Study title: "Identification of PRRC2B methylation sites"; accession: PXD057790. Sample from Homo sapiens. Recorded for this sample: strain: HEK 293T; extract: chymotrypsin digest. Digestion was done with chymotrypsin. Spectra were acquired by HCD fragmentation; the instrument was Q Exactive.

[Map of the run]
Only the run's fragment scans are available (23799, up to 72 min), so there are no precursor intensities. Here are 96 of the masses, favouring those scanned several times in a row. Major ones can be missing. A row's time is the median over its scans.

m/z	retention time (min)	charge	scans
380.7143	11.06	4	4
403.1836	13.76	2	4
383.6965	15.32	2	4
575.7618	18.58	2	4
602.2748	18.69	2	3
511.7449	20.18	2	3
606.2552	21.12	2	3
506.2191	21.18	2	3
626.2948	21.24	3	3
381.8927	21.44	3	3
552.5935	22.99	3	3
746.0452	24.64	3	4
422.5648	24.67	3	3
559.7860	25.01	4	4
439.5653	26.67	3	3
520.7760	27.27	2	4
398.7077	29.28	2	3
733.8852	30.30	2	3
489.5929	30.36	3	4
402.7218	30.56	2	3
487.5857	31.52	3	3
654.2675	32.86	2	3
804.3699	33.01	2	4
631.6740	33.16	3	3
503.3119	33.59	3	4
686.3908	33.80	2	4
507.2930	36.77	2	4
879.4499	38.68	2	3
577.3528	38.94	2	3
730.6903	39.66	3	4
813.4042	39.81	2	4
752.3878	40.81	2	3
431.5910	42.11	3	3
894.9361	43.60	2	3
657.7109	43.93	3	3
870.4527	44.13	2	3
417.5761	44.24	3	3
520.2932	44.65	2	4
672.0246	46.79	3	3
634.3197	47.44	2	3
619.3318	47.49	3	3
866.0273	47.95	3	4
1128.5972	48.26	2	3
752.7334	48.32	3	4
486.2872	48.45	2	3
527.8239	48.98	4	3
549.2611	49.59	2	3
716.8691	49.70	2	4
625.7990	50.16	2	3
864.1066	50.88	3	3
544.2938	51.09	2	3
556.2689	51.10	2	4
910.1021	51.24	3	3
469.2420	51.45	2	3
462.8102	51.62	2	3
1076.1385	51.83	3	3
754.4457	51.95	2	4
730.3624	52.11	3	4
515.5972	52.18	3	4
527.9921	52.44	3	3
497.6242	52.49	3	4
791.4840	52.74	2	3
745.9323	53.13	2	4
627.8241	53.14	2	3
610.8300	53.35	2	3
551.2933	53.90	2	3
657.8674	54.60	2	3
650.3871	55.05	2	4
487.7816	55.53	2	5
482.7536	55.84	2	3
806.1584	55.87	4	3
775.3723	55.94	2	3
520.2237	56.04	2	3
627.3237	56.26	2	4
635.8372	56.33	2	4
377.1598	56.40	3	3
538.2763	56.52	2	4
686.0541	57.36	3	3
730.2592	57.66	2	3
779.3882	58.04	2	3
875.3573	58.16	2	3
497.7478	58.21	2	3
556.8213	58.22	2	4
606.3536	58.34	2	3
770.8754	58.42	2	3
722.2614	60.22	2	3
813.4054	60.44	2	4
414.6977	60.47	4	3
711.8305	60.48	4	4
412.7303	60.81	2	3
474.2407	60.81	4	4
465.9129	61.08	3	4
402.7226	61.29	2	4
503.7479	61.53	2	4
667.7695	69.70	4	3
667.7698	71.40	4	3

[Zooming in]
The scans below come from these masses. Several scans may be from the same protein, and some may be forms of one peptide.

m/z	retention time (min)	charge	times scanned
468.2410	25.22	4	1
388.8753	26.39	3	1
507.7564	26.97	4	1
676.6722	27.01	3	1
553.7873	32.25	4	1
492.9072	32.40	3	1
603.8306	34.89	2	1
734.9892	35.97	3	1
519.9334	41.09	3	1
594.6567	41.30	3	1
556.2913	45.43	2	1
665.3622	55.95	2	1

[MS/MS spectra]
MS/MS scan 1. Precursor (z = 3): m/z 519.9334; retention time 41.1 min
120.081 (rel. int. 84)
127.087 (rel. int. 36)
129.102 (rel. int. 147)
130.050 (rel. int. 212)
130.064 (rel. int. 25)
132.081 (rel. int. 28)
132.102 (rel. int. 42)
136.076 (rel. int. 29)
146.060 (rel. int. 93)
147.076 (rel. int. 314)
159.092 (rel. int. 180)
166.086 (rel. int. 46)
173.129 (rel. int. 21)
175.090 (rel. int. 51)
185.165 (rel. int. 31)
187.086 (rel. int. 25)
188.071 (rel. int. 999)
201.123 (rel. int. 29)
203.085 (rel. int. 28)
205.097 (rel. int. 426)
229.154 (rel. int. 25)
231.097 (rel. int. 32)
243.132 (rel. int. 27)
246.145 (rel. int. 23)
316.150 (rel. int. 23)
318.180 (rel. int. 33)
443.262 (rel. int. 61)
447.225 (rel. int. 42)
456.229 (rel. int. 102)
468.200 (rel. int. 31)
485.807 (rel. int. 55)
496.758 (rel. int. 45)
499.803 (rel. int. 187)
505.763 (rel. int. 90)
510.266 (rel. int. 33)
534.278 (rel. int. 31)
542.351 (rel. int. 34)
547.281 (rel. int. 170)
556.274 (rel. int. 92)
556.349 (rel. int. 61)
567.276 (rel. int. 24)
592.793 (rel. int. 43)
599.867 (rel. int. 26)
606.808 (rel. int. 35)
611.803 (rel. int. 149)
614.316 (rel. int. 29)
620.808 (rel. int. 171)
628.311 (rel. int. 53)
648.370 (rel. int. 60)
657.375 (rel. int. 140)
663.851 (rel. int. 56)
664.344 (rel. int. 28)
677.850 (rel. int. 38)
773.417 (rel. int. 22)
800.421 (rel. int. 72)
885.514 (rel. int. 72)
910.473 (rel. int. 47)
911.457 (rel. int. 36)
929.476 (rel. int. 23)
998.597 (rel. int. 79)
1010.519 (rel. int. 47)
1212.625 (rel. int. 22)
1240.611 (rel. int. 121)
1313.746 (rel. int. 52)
Peptide call: AMQHVRSTVTELW, probability 0.99
Peak annotations: y1 205.097 | imm. W 159.092 | b11++ 620.808 | b10-H2O++ 547.281 | b11-H2O++ 611.803 | b11 1240.611 | b8++ 456.229 | b9++ 505.763 | a2 175.090 | b9 1010.519 | b9-H2O++ 496.758 | y3 447.225 | b8 911.457 | y2 318.180 | b4 468.200 | b2 203.085 | y1-H2O 187.086 | b5 567.276

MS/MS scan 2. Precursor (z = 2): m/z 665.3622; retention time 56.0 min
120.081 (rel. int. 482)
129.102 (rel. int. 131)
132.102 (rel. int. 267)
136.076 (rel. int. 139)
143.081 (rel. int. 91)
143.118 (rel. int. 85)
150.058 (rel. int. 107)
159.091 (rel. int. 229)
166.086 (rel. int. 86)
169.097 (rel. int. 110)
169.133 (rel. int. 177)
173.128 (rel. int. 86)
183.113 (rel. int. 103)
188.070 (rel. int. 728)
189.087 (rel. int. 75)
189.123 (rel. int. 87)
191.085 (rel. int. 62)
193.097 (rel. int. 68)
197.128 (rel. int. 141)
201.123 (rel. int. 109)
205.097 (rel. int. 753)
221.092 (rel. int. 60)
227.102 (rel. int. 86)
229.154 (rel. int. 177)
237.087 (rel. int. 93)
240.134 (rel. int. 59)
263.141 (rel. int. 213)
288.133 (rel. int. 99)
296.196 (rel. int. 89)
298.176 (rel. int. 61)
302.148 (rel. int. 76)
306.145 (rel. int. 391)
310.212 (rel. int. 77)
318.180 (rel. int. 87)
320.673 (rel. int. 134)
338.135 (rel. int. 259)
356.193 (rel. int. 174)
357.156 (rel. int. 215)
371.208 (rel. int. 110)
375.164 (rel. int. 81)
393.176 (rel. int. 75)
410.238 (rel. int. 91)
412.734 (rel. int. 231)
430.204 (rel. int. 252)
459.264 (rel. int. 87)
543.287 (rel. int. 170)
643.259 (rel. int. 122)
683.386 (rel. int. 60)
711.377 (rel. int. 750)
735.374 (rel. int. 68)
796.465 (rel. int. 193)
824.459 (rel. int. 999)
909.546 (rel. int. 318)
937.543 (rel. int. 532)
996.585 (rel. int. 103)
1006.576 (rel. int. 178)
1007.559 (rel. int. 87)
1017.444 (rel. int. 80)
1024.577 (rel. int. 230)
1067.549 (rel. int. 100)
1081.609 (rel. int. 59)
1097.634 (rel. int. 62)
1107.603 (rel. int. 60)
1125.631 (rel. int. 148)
Peptide call: RSADLPAIISTW, probability 0.99
Peak annotations: b8 824.459 | y1 205.097 | b7 711.377 | b9 937.543 | y2 306.145 | a9 909.546 | b4 430.204 | b8++ 412.734 | b10 1024.577 | imm. W 159.091 | a8 796.465 | b7++ 356.193 | b5 543.287 | b11 1125.631 | b6++ 320.673 | internal PA 169.097 | internal IS 201.123 | a10 996.585 | internal IS-H2O 183.113 | y2-H2O 288.133 | b10-NH3 1007.559 | internal IS-CO 173.128 | y3-H2O 375.164 | y3 393.176 | internal ST 189.087 | a11 1097.634 | a7 683.386 | b11-H2O 1107.603

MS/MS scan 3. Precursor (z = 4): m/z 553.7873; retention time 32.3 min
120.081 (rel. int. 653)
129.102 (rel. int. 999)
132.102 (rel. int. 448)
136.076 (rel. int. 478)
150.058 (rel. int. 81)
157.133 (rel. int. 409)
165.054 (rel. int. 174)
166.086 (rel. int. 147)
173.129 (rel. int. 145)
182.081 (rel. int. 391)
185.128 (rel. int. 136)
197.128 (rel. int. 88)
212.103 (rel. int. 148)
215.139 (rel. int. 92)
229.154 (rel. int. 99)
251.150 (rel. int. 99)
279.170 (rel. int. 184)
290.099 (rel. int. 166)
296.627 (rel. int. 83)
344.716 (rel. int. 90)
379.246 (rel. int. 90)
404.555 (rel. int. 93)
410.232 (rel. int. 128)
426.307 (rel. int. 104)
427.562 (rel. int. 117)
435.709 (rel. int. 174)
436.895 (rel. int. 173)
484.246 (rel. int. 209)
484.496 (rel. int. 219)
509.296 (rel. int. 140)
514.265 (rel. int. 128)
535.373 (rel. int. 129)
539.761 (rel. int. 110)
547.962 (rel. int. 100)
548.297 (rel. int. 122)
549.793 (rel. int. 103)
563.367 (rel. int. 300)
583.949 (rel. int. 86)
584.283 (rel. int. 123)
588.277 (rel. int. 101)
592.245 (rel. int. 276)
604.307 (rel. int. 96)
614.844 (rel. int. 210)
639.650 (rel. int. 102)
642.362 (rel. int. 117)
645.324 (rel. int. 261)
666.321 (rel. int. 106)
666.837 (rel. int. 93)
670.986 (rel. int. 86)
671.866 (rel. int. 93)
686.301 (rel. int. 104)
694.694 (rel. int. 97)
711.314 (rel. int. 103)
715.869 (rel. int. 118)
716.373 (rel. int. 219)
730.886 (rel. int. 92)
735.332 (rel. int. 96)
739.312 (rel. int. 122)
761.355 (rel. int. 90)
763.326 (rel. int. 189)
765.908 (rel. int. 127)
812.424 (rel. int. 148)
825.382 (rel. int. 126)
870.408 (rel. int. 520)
Peptide call: ALKLHPDKNPNNPNAHGDFL, probability 0.90
Peak annotations: imm. F 120.081 | y8 870.408 | y1 132.102 | a2 157.133 | b5 563.367 | internal PNAHGD 592.245 | b18+++ 645.324 | b11++ 614.844 | y2 279.170 | y8++ 435.709 | b9++ 509.296 | b2 185.128 | a5 535.373 | b11+++ 410.232 | y15++ 825.382 | internal PDKNPN 666.321 | b4 426.307 | y5 588.277 | b12++ 671.866 | internal KLH 379.246

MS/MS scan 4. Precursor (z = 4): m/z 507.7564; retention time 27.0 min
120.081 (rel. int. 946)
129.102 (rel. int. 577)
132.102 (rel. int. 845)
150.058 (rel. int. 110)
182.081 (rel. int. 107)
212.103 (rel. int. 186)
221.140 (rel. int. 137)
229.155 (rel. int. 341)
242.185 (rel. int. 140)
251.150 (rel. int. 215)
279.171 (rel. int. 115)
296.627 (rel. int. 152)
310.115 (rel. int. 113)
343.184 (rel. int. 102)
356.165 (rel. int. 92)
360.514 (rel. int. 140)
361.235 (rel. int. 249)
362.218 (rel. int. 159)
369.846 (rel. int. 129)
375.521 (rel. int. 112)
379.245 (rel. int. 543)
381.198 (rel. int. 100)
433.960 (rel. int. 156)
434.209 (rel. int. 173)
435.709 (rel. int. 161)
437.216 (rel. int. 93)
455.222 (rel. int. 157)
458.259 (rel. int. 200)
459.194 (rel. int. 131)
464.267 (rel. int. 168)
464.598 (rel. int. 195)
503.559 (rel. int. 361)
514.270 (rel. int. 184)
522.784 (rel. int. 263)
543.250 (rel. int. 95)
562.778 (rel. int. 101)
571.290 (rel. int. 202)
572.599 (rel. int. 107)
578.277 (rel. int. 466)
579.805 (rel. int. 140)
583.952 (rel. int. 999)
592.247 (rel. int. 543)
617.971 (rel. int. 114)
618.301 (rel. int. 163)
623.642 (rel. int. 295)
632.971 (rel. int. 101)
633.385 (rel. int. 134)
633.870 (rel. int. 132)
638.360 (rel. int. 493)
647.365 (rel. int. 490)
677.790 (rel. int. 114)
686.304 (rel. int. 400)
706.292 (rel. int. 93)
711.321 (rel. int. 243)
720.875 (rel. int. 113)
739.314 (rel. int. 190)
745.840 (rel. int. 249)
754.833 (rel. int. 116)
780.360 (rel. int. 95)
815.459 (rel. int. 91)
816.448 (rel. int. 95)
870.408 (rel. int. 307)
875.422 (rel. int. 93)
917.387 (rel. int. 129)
Compared with scan 3, the neutral mass is about 184.12 Da lighter. Shared peaks include that scan's y1, y2, y8 and y8++. Moved by the same mass, divided by the ion's charge: scan 3's b4 to 242.185 (b2 here), b5 to 379.245 (b3 here), b11++ to 522.784 (b9++ here), b12++ to 579.805 (b10++ here), b18+++ to 583.952 (b16+++ here).
Peptide call: KLHPDKNPNNPNAHGDFL, probability 0.90
Peak annotations: b16+++ 583.952 | imm. F 120.081 | y1 132.102 | b3 379.245 | internal PNAHGD 592.247 | y8 870.408 | b9++ 522.784 | b3-H2O 361.235 | b10-NH3++ 571.290 | b9-NH3++ 514.270 | y8++ 435.709 | b3-NH3 362.218 | internal PDKN 455.222 | b2 242.185 | b10++ 579.805 | y2 279.171 | b13++ 720.875 | internal HGD 310.115 | b17+++ 632.971 | b7-NH3 816.448 | b16++ 875.422 | b7-H2O 815.459

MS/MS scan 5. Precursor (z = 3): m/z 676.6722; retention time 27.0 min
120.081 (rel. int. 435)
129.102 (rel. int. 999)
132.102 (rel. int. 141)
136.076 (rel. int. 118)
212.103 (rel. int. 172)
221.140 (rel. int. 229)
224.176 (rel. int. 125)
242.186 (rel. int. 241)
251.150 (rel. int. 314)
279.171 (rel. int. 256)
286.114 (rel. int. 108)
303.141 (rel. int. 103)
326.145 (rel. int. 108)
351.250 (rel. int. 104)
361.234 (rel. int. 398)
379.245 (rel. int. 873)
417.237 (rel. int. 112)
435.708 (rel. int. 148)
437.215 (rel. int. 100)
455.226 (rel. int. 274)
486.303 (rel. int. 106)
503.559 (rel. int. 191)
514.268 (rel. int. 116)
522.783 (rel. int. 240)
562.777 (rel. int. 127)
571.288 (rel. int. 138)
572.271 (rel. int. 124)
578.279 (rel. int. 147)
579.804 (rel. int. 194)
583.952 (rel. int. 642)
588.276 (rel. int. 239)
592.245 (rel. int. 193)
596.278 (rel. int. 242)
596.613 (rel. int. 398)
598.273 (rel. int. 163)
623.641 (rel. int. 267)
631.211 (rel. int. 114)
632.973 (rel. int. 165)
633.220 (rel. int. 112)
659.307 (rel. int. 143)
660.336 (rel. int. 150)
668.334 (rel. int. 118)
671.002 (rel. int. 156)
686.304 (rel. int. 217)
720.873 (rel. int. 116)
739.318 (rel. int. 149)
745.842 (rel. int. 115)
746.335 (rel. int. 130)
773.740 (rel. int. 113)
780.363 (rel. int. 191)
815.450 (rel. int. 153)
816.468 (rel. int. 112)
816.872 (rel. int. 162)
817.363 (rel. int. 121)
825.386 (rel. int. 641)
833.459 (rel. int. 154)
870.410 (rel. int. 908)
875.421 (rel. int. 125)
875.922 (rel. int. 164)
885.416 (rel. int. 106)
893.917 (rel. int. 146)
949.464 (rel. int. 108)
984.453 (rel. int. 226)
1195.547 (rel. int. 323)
The same neutral mass as scan 4, at another charge and at about the same time. Shared peaks include that scan's b9++, b10++, b13++, b16++, y1, y2, y8 and y8++.
Peptide call: KLHPDKNPNNPNAHGDFL, probability 0.99
Peak annotations: y8 870.410 | b3 379.245 | y15++ 825.386 | imm. F 120.081 | b3-H2O 361.234 | y16+++ 13C 596.613 | y11 1195.547 | internal LH 251.150 | internal PDKN 455.226 | y2 279.171 | y16+++ 596.278 | b2 242.186 | b9++ 522.783 | y5 588.276 | y9 984.453 | b10++ 579.804 | internal PNAHGD 592.245 | internal NP 212.103 | b16++ 13C 875.922 | y11++ 598.273 | y15-NH3++ 816.872 | prec-NH3+++ 671.002 | b7 833.459 | b7-H2O 815.450 | y8++ 435.708 | y16++ 893.917 | y6 659.307 | y1 132.102 | b10-NH3++ 571.288 | b16++ 875.421 | b2-H2O 224.176 | b13++ 720.873 | b9-NH3++ 514.268 | b7++ 417.237 | internal NPN 326.145 | a3 351.250

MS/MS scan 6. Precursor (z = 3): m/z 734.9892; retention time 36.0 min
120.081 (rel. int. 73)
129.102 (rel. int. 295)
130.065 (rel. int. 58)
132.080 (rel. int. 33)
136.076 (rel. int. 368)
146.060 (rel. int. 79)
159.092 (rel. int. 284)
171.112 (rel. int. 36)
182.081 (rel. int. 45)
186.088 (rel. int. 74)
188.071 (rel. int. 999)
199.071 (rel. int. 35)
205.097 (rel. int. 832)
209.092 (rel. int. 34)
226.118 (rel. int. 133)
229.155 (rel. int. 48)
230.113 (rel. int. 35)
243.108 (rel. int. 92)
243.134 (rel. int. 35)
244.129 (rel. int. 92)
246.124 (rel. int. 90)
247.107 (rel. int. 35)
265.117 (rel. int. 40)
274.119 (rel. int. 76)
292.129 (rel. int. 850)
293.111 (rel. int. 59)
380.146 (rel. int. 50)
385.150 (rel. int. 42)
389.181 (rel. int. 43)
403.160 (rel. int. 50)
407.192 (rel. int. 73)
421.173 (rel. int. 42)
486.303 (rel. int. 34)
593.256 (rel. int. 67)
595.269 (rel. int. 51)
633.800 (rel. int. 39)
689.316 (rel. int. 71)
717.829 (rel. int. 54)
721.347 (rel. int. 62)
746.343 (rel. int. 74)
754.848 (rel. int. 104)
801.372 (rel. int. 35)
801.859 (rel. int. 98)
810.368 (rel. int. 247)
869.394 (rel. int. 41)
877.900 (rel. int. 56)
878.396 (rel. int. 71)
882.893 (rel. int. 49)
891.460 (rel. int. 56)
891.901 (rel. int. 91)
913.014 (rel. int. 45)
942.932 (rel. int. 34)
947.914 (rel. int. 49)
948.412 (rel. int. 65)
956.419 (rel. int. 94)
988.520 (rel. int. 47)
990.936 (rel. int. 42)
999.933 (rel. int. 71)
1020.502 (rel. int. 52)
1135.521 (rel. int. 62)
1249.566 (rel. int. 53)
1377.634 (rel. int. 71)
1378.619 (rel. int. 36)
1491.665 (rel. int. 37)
Peptide call: DKYGEKGLEDNQGGQYESW, probability 0.99
Peak annotations: y2 292.129 | y1 205.097 | imm. Y 136.076 | imm. W 159.092 | b15++ 810.368 | b2-H2O 226.118 | b15-NH3++ 801.859 | b17++ 956.419 | internal NQ 243.108 | b2 244.129 | b16++ 891.901 | y2-H2O 274.119 | b14++ 746.343 | internal QG 186.088 | b3 407.192 | b18++ 999.933 | b12 1377.634 | b12++ 689.316 | b5 593.256 | b17-NH3++ 13C 948.412 | b6 721.347 | b10 1135.521 | internal YE 293.111 | b8 891.460 | b13++ 717.829 | b11 1249.566 | b9 1020.502 | y3-H2O 403.160 | internal YES 380.146 | b17-NH3++ 947.914 | b16-H2O++ 882.893 | b3-H2O 389.181 | y3 421.173 | b18-H2O++ 990.936 | internal YE-CO 265.117 | b14 1491.665 | internal GL 171.112 | internal LE 243.134 | b15-H2O++ 801.372

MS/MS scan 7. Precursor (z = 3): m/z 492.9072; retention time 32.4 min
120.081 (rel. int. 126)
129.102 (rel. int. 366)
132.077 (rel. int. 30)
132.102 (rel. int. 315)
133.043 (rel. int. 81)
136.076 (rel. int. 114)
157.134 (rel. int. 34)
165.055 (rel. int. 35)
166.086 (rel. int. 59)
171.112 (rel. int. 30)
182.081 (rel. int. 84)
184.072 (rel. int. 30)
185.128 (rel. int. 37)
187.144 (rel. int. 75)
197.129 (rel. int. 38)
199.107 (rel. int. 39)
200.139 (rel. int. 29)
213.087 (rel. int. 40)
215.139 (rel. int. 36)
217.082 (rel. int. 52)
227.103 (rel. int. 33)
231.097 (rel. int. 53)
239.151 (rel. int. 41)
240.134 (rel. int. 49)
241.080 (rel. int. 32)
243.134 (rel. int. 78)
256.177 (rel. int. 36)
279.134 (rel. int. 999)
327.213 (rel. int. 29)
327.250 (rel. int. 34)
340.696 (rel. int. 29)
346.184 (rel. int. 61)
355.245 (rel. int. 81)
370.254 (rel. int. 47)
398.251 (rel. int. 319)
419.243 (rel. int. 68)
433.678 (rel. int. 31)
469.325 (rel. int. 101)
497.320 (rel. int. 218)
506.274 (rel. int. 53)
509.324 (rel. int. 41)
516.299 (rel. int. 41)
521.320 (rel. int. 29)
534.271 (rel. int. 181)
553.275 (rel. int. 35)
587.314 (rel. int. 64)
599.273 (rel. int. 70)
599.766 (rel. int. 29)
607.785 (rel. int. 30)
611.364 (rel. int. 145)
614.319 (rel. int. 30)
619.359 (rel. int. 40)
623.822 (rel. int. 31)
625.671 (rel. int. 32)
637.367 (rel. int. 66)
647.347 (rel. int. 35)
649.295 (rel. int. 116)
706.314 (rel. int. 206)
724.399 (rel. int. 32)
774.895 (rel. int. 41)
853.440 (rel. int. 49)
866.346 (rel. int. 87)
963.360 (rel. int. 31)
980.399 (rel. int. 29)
Peptide call: RIGAVNC(cam)GDDRML, probability 0.99
Peak annotations: b4 398.251 | y1 132.102 | b5 497.320 | y6 706.314 | y4 534.271 | b6 611.364 | y5 649.295 | a5 469.325 | y7 866.346 | imm. C(cam) 133.043 | b11-NH3++ 599.273 | y3 419.243 | a4 370.254 | y8-NH3 963.360 | y7++ 433.678 | b11++ 607.785 | b3 327.213 | y8 980.399

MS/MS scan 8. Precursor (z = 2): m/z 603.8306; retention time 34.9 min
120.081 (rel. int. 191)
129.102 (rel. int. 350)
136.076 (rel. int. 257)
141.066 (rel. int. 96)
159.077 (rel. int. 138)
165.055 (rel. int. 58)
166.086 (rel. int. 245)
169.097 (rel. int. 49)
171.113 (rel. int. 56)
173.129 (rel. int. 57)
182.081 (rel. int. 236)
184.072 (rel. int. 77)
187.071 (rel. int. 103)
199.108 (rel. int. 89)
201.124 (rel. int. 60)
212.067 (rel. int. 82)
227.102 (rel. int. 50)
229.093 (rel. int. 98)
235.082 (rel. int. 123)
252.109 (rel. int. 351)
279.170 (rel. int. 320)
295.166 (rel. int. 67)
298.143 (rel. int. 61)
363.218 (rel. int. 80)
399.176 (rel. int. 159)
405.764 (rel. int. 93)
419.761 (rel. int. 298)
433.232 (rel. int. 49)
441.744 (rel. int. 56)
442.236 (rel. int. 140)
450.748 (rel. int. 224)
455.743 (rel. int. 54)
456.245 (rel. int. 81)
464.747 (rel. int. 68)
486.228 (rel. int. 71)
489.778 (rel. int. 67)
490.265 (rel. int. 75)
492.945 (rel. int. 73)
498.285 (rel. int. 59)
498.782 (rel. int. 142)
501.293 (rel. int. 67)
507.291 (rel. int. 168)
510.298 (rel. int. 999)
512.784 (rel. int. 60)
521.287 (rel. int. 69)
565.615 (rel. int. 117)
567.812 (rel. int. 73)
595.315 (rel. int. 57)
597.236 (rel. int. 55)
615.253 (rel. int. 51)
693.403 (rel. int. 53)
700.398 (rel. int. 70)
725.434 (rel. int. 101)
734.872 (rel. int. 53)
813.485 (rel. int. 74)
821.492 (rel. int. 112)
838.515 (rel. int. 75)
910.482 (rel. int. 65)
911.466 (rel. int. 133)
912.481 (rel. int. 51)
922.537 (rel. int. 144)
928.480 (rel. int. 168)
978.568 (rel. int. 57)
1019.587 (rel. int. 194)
Peptide call: NNKEKNSILF, probability 0.45 or something unlisted, probability 0.55
Peak annotations: y2 279.170 | y1 166.086 | imm. F 120.081 | b8 928.480 | b8-NH3 911.466 | b2 229.093 | b2-NH3 212.067 | b4 486.228 | b9++ 521.287 | b8++ 464.747 | y8++ 489.778 | b8-H2O 910.482 | y8 978.568 | prec-NH3++ 595.315 | b8-H2O++ 455.743

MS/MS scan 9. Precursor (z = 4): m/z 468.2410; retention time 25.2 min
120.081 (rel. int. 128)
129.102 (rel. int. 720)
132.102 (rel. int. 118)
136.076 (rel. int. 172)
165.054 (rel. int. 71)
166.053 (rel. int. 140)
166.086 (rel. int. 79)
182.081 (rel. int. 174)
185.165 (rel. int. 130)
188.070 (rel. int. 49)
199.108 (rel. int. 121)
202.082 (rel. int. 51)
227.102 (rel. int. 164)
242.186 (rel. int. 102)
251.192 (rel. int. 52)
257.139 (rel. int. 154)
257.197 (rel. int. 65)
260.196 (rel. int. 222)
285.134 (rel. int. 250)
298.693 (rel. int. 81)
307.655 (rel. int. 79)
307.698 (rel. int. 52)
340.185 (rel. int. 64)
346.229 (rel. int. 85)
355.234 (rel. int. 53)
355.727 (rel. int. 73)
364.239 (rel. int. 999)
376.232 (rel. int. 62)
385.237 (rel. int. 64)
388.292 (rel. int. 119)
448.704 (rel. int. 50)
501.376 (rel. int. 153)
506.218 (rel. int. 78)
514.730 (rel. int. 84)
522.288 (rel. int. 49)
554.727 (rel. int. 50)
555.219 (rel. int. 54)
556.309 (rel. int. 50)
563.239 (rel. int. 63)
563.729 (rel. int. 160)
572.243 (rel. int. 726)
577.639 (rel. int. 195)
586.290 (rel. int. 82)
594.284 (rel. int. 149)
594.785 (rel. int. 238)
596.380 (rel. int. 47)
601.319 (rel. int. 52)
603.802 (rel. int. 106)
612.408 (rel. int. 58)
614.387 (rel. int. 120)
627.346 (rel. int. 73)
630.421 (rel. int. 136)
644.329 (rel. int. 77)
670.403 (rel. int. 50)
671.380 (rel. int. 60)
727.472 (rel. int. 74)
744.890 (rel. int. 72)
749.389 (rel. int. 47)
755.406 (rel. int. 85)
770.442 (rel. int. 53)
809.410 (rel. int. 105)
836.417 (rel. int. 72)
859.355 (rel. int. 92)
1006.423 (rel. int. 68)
Peptide call: HFGKNENSNDPELKKL, probability 0.99
Peak annotations: y6++ 364.239 | b10++ 572.243 | b2 285.134 | y2 260.196 | internal PE 227.102 | b10-NH3++ 563.729 | a2 257.139 | y4 501.376 | y5 630.421 | imm. F 120.081 | internal PE-CO 199.108 | y3 388.292 | y1 132.102 | y2-H2O 242.186 | b9++ 514.730 | b9-NH3++ 506.218 | y6 727.472 | y6-NH3++ 355.727 | internal KK 257.197 | internal PEL 340.185 | b10-H2O++ 563.239 | y5-H2O 612.408 | y6-H2O++ 355.234 | y4++ 251.192 | internal NS 202.082 | b8-H2O++ 448.704 | y9++ 522.288 | internal PELKK 596.380

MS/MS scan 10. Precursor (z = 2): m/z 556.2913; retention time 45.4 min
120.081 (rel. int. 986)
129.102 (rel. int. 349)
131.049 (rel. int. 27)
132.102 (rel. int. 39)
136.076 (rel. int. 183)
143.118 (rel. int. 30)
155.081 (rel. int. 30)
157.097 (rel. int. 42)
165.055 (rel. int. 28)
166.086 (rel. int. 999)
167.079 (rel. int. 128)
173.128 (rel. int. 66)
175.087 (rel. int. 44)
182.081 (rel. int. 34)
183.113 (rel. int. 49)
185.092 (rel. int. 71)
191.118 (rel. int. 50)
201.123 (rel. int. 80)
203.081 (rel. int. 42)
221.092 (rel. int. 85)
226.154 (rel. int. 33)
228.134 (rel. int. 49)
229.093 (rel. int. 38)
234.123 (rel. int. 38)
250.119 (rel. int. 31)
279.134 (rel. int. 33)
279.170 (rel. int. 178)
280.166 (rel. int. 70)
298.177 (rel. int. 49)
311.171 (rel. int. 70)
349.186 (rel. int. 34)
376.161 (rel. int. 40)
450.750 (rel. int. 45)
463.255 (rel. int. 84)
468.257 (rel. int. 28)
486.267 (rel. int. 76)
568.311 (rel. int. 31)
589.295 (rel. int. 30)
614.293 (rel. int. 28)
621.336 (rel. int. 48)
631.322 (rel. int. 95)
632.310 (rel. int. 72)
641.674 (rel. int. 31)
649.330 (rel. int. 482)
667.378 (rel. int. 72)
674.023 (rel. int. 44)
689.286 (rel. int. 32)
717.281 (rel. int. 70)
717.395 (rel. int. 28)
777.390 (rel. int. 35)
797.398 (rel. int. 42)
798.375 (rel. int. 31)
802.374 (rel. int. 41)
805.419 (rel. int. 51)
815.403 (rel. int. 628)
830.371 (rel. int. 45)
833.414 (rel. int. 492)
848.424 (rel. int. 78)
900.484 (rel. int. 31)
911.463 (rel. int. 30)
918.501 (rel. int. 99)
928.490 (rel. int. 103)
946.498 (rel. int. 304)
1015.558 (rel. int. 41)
Peptide call: KGVNSYPSLF, probability 0.90
Peak annotations: y1 166.086 | imm. F 120.081 | b8-H2O 815.403 | b8 833.414 | b6 649.330 | internal GV-CO 129.102 | b9 946.498 | imm. Y 136.076 | y2 279.170 | internal PS-H2O 167.079 | b9-H2O 928.490 | a9 918.501 | b6-H2O 631.322 | y4 463.255 | internal SL 201.123 | b5 486.267 | internal PS 185.092 | internal PSL-H2O 280.166 | internal SL-CO 173.128 | a8 805.419 | internal PSL 298.177 | internal SL-H2O 183.113 | a6 621.336 | internal GV 157.097 | b5-H2O 468.257

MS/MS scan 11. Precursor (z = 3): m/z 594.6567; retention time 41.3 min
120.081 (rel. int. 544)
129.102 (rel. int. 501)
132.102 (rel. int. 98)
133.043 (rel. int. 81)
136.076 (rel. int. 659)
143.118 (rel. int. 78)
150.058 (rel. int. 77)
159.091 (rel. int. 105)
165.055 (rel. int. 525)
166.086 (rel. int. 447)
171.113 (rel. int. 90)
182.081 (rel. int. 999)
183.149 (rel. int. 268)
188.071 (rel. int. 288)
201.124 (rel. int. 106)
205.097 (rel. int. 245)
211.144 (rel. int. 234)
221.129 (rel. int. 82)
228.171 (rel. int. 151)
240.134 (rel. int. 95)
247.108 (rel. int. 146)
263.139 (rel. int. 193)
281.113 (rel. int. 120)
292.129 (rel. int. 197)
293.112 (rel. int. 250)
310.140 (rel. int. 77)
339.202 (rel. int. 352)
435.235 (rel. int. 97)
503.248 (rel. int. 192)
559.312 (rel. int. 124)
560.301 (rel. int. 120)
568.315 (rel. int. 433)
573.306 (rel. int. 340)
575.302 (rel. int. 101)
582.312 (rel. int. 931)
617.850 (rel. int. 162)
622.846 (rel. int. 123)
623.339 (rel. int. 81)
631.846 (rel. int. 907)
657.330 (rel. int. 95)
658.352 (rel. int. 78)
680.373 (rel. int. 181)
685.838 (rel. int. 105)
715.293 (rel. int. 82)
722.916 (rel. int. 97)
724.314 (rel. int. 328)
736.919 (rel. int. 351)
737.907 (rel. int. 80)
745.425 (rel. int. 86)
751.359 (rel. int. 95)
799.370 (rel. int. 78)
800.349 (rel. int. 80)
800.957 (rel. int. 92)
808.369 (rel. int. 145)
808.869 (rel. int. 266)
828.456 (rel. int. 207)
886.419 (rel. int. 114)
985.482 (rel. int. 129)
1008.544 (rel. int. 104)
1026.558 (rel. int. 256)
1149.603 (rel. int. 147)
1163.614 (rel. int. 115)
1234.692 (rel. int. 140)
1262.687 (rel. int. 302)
Peptide call: LGTDRITAPTHVPLQY, probability 0.99
Peak annotations: y1 182.081 | b11++ 582.312 | b12++ 631.846 | imm. Y 136.076 | internal PLQ 339.202 | b14++ 736.919 | b11-H2O++ 573.306 | b12 1262.687 | internal PL-CO 183.149 | b10 1026.558 | y2-NH3 293.112 | internal PL 211.144 | b8 828.456 | y2-H2O 292.129 | y4-NH3 503.248 | b13++ 680.373 | a12 1234.692 | b12-H2O++ 622.846 | b11 1163.614 | b10-H2O 1008.544 | internal PTHV 435.235 | b2 171.113 | b12-NH3++ 623.339 | a2 143.118 | y2 310.140

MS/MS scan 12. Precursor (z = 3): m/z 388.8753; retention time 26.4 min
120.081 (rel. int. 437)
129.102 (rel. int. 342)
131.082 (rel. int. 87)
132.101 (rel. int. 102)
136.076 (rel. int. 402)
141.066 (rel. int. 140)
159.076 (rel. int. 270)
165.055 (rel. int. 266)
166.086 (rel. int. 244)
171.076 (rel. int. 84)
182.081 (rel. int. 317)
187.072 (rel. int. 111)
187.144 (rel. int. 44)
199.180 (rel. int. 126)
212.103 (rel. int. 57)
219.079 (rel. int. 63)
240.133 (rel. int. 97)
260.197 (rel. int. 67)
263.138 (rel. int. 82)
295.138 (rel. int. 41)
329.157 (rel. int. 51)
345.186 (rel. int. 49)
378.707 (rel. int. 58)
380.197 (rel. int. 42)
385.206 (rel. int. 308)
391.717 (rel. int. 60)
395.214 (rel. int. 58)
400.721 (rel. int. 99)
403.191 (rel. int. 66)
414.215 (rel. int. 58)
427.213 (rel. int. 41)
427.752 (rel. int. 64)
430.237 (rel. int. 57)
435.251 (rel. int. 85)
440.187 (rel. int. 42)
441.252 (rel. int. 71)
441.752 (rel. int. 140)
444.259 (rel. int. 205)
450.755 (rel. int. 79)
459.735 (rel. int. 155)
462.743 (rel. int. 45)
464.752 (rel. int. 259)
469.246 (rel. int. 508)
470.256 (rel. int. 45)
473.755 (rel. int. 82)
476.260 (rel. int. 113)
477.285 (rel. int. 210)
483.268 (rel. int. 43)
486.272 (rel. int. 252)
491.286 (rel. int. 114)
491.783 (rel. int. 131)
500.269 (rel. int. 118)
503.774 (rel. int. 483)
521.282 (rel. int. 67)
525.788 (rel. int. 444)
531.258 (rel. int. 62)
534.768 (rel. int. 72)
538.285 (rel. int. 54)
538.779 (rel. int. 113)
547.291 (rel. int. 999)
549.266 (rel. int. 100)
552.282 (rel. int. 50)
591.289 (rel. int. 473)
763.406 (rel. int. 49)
Peptide call: ASSREIRQAF, probability 0.99
Peak annotations: y9++ 547.291 | y8++ 503.774 | imm. F 120.081 | b2 159.076 | b8++ 464.752 | y1 166.086 | b2-H2O 141.066 | b9++ 500.269 | y9-NH3++ 538.779 | b7++ 400.721 | a2 131.082 | y4 521.282 | b7-H2O++ 391.717 | y9-H2O++ 538.285 | y6 763.406

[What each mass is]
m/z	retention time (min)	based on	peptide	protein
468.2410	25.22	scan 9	HFGKNENSNDPELKKL	DNAJC10
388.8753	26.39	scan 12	ASSREIRQAF	DNAJC10
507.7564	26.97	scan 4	KLHPDKNPNNPNAHGDFL	DNAJC10
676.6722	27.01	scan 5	KLHPDKNPNNPNAHGDFL	DNAJC10
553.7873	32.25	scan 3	ALKLHPDKNPNNPNAHGDFL	DNAJC10
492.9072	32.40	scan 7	RIGAVNC(cam)GDDRML	DNAJC10
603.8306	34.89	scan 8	NNKEKNSILF (only a guess)	DNAJC10, if the peptide is right
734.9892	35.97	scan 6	DKYGEKGLEDNQGGQYESW	DNAJC10
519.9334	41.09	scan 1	AMQHVRSTVTELW	DNAJC10
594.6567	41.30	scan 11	LGTDRITAPTHVPLQY	SARS2
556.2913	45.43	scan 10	KGVNSYPSLF	DNAJC10
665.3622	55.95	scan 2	RSADLPAIISTW	SARS2

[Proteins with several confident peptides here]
- Scans 1, 3, 4, 5, 6, 7, 9, 10 and 12: 8 peptides of DnaJ homolog subfamily C member 10 (DNAJC10, Q8IXB1). These scans cover residues 46-55, 59-78, 97-115, 180-192, 196-205, 229-241 and 372-387 of its 793 residues. Scan 8 may belong here too.
- Scans 2 and 11: 2 peptides of Serine--tRNA ligase, mitochondrial (SARS2, Q9NP81). These scans cover residues 82-93 and 485-500 of its 518 residues.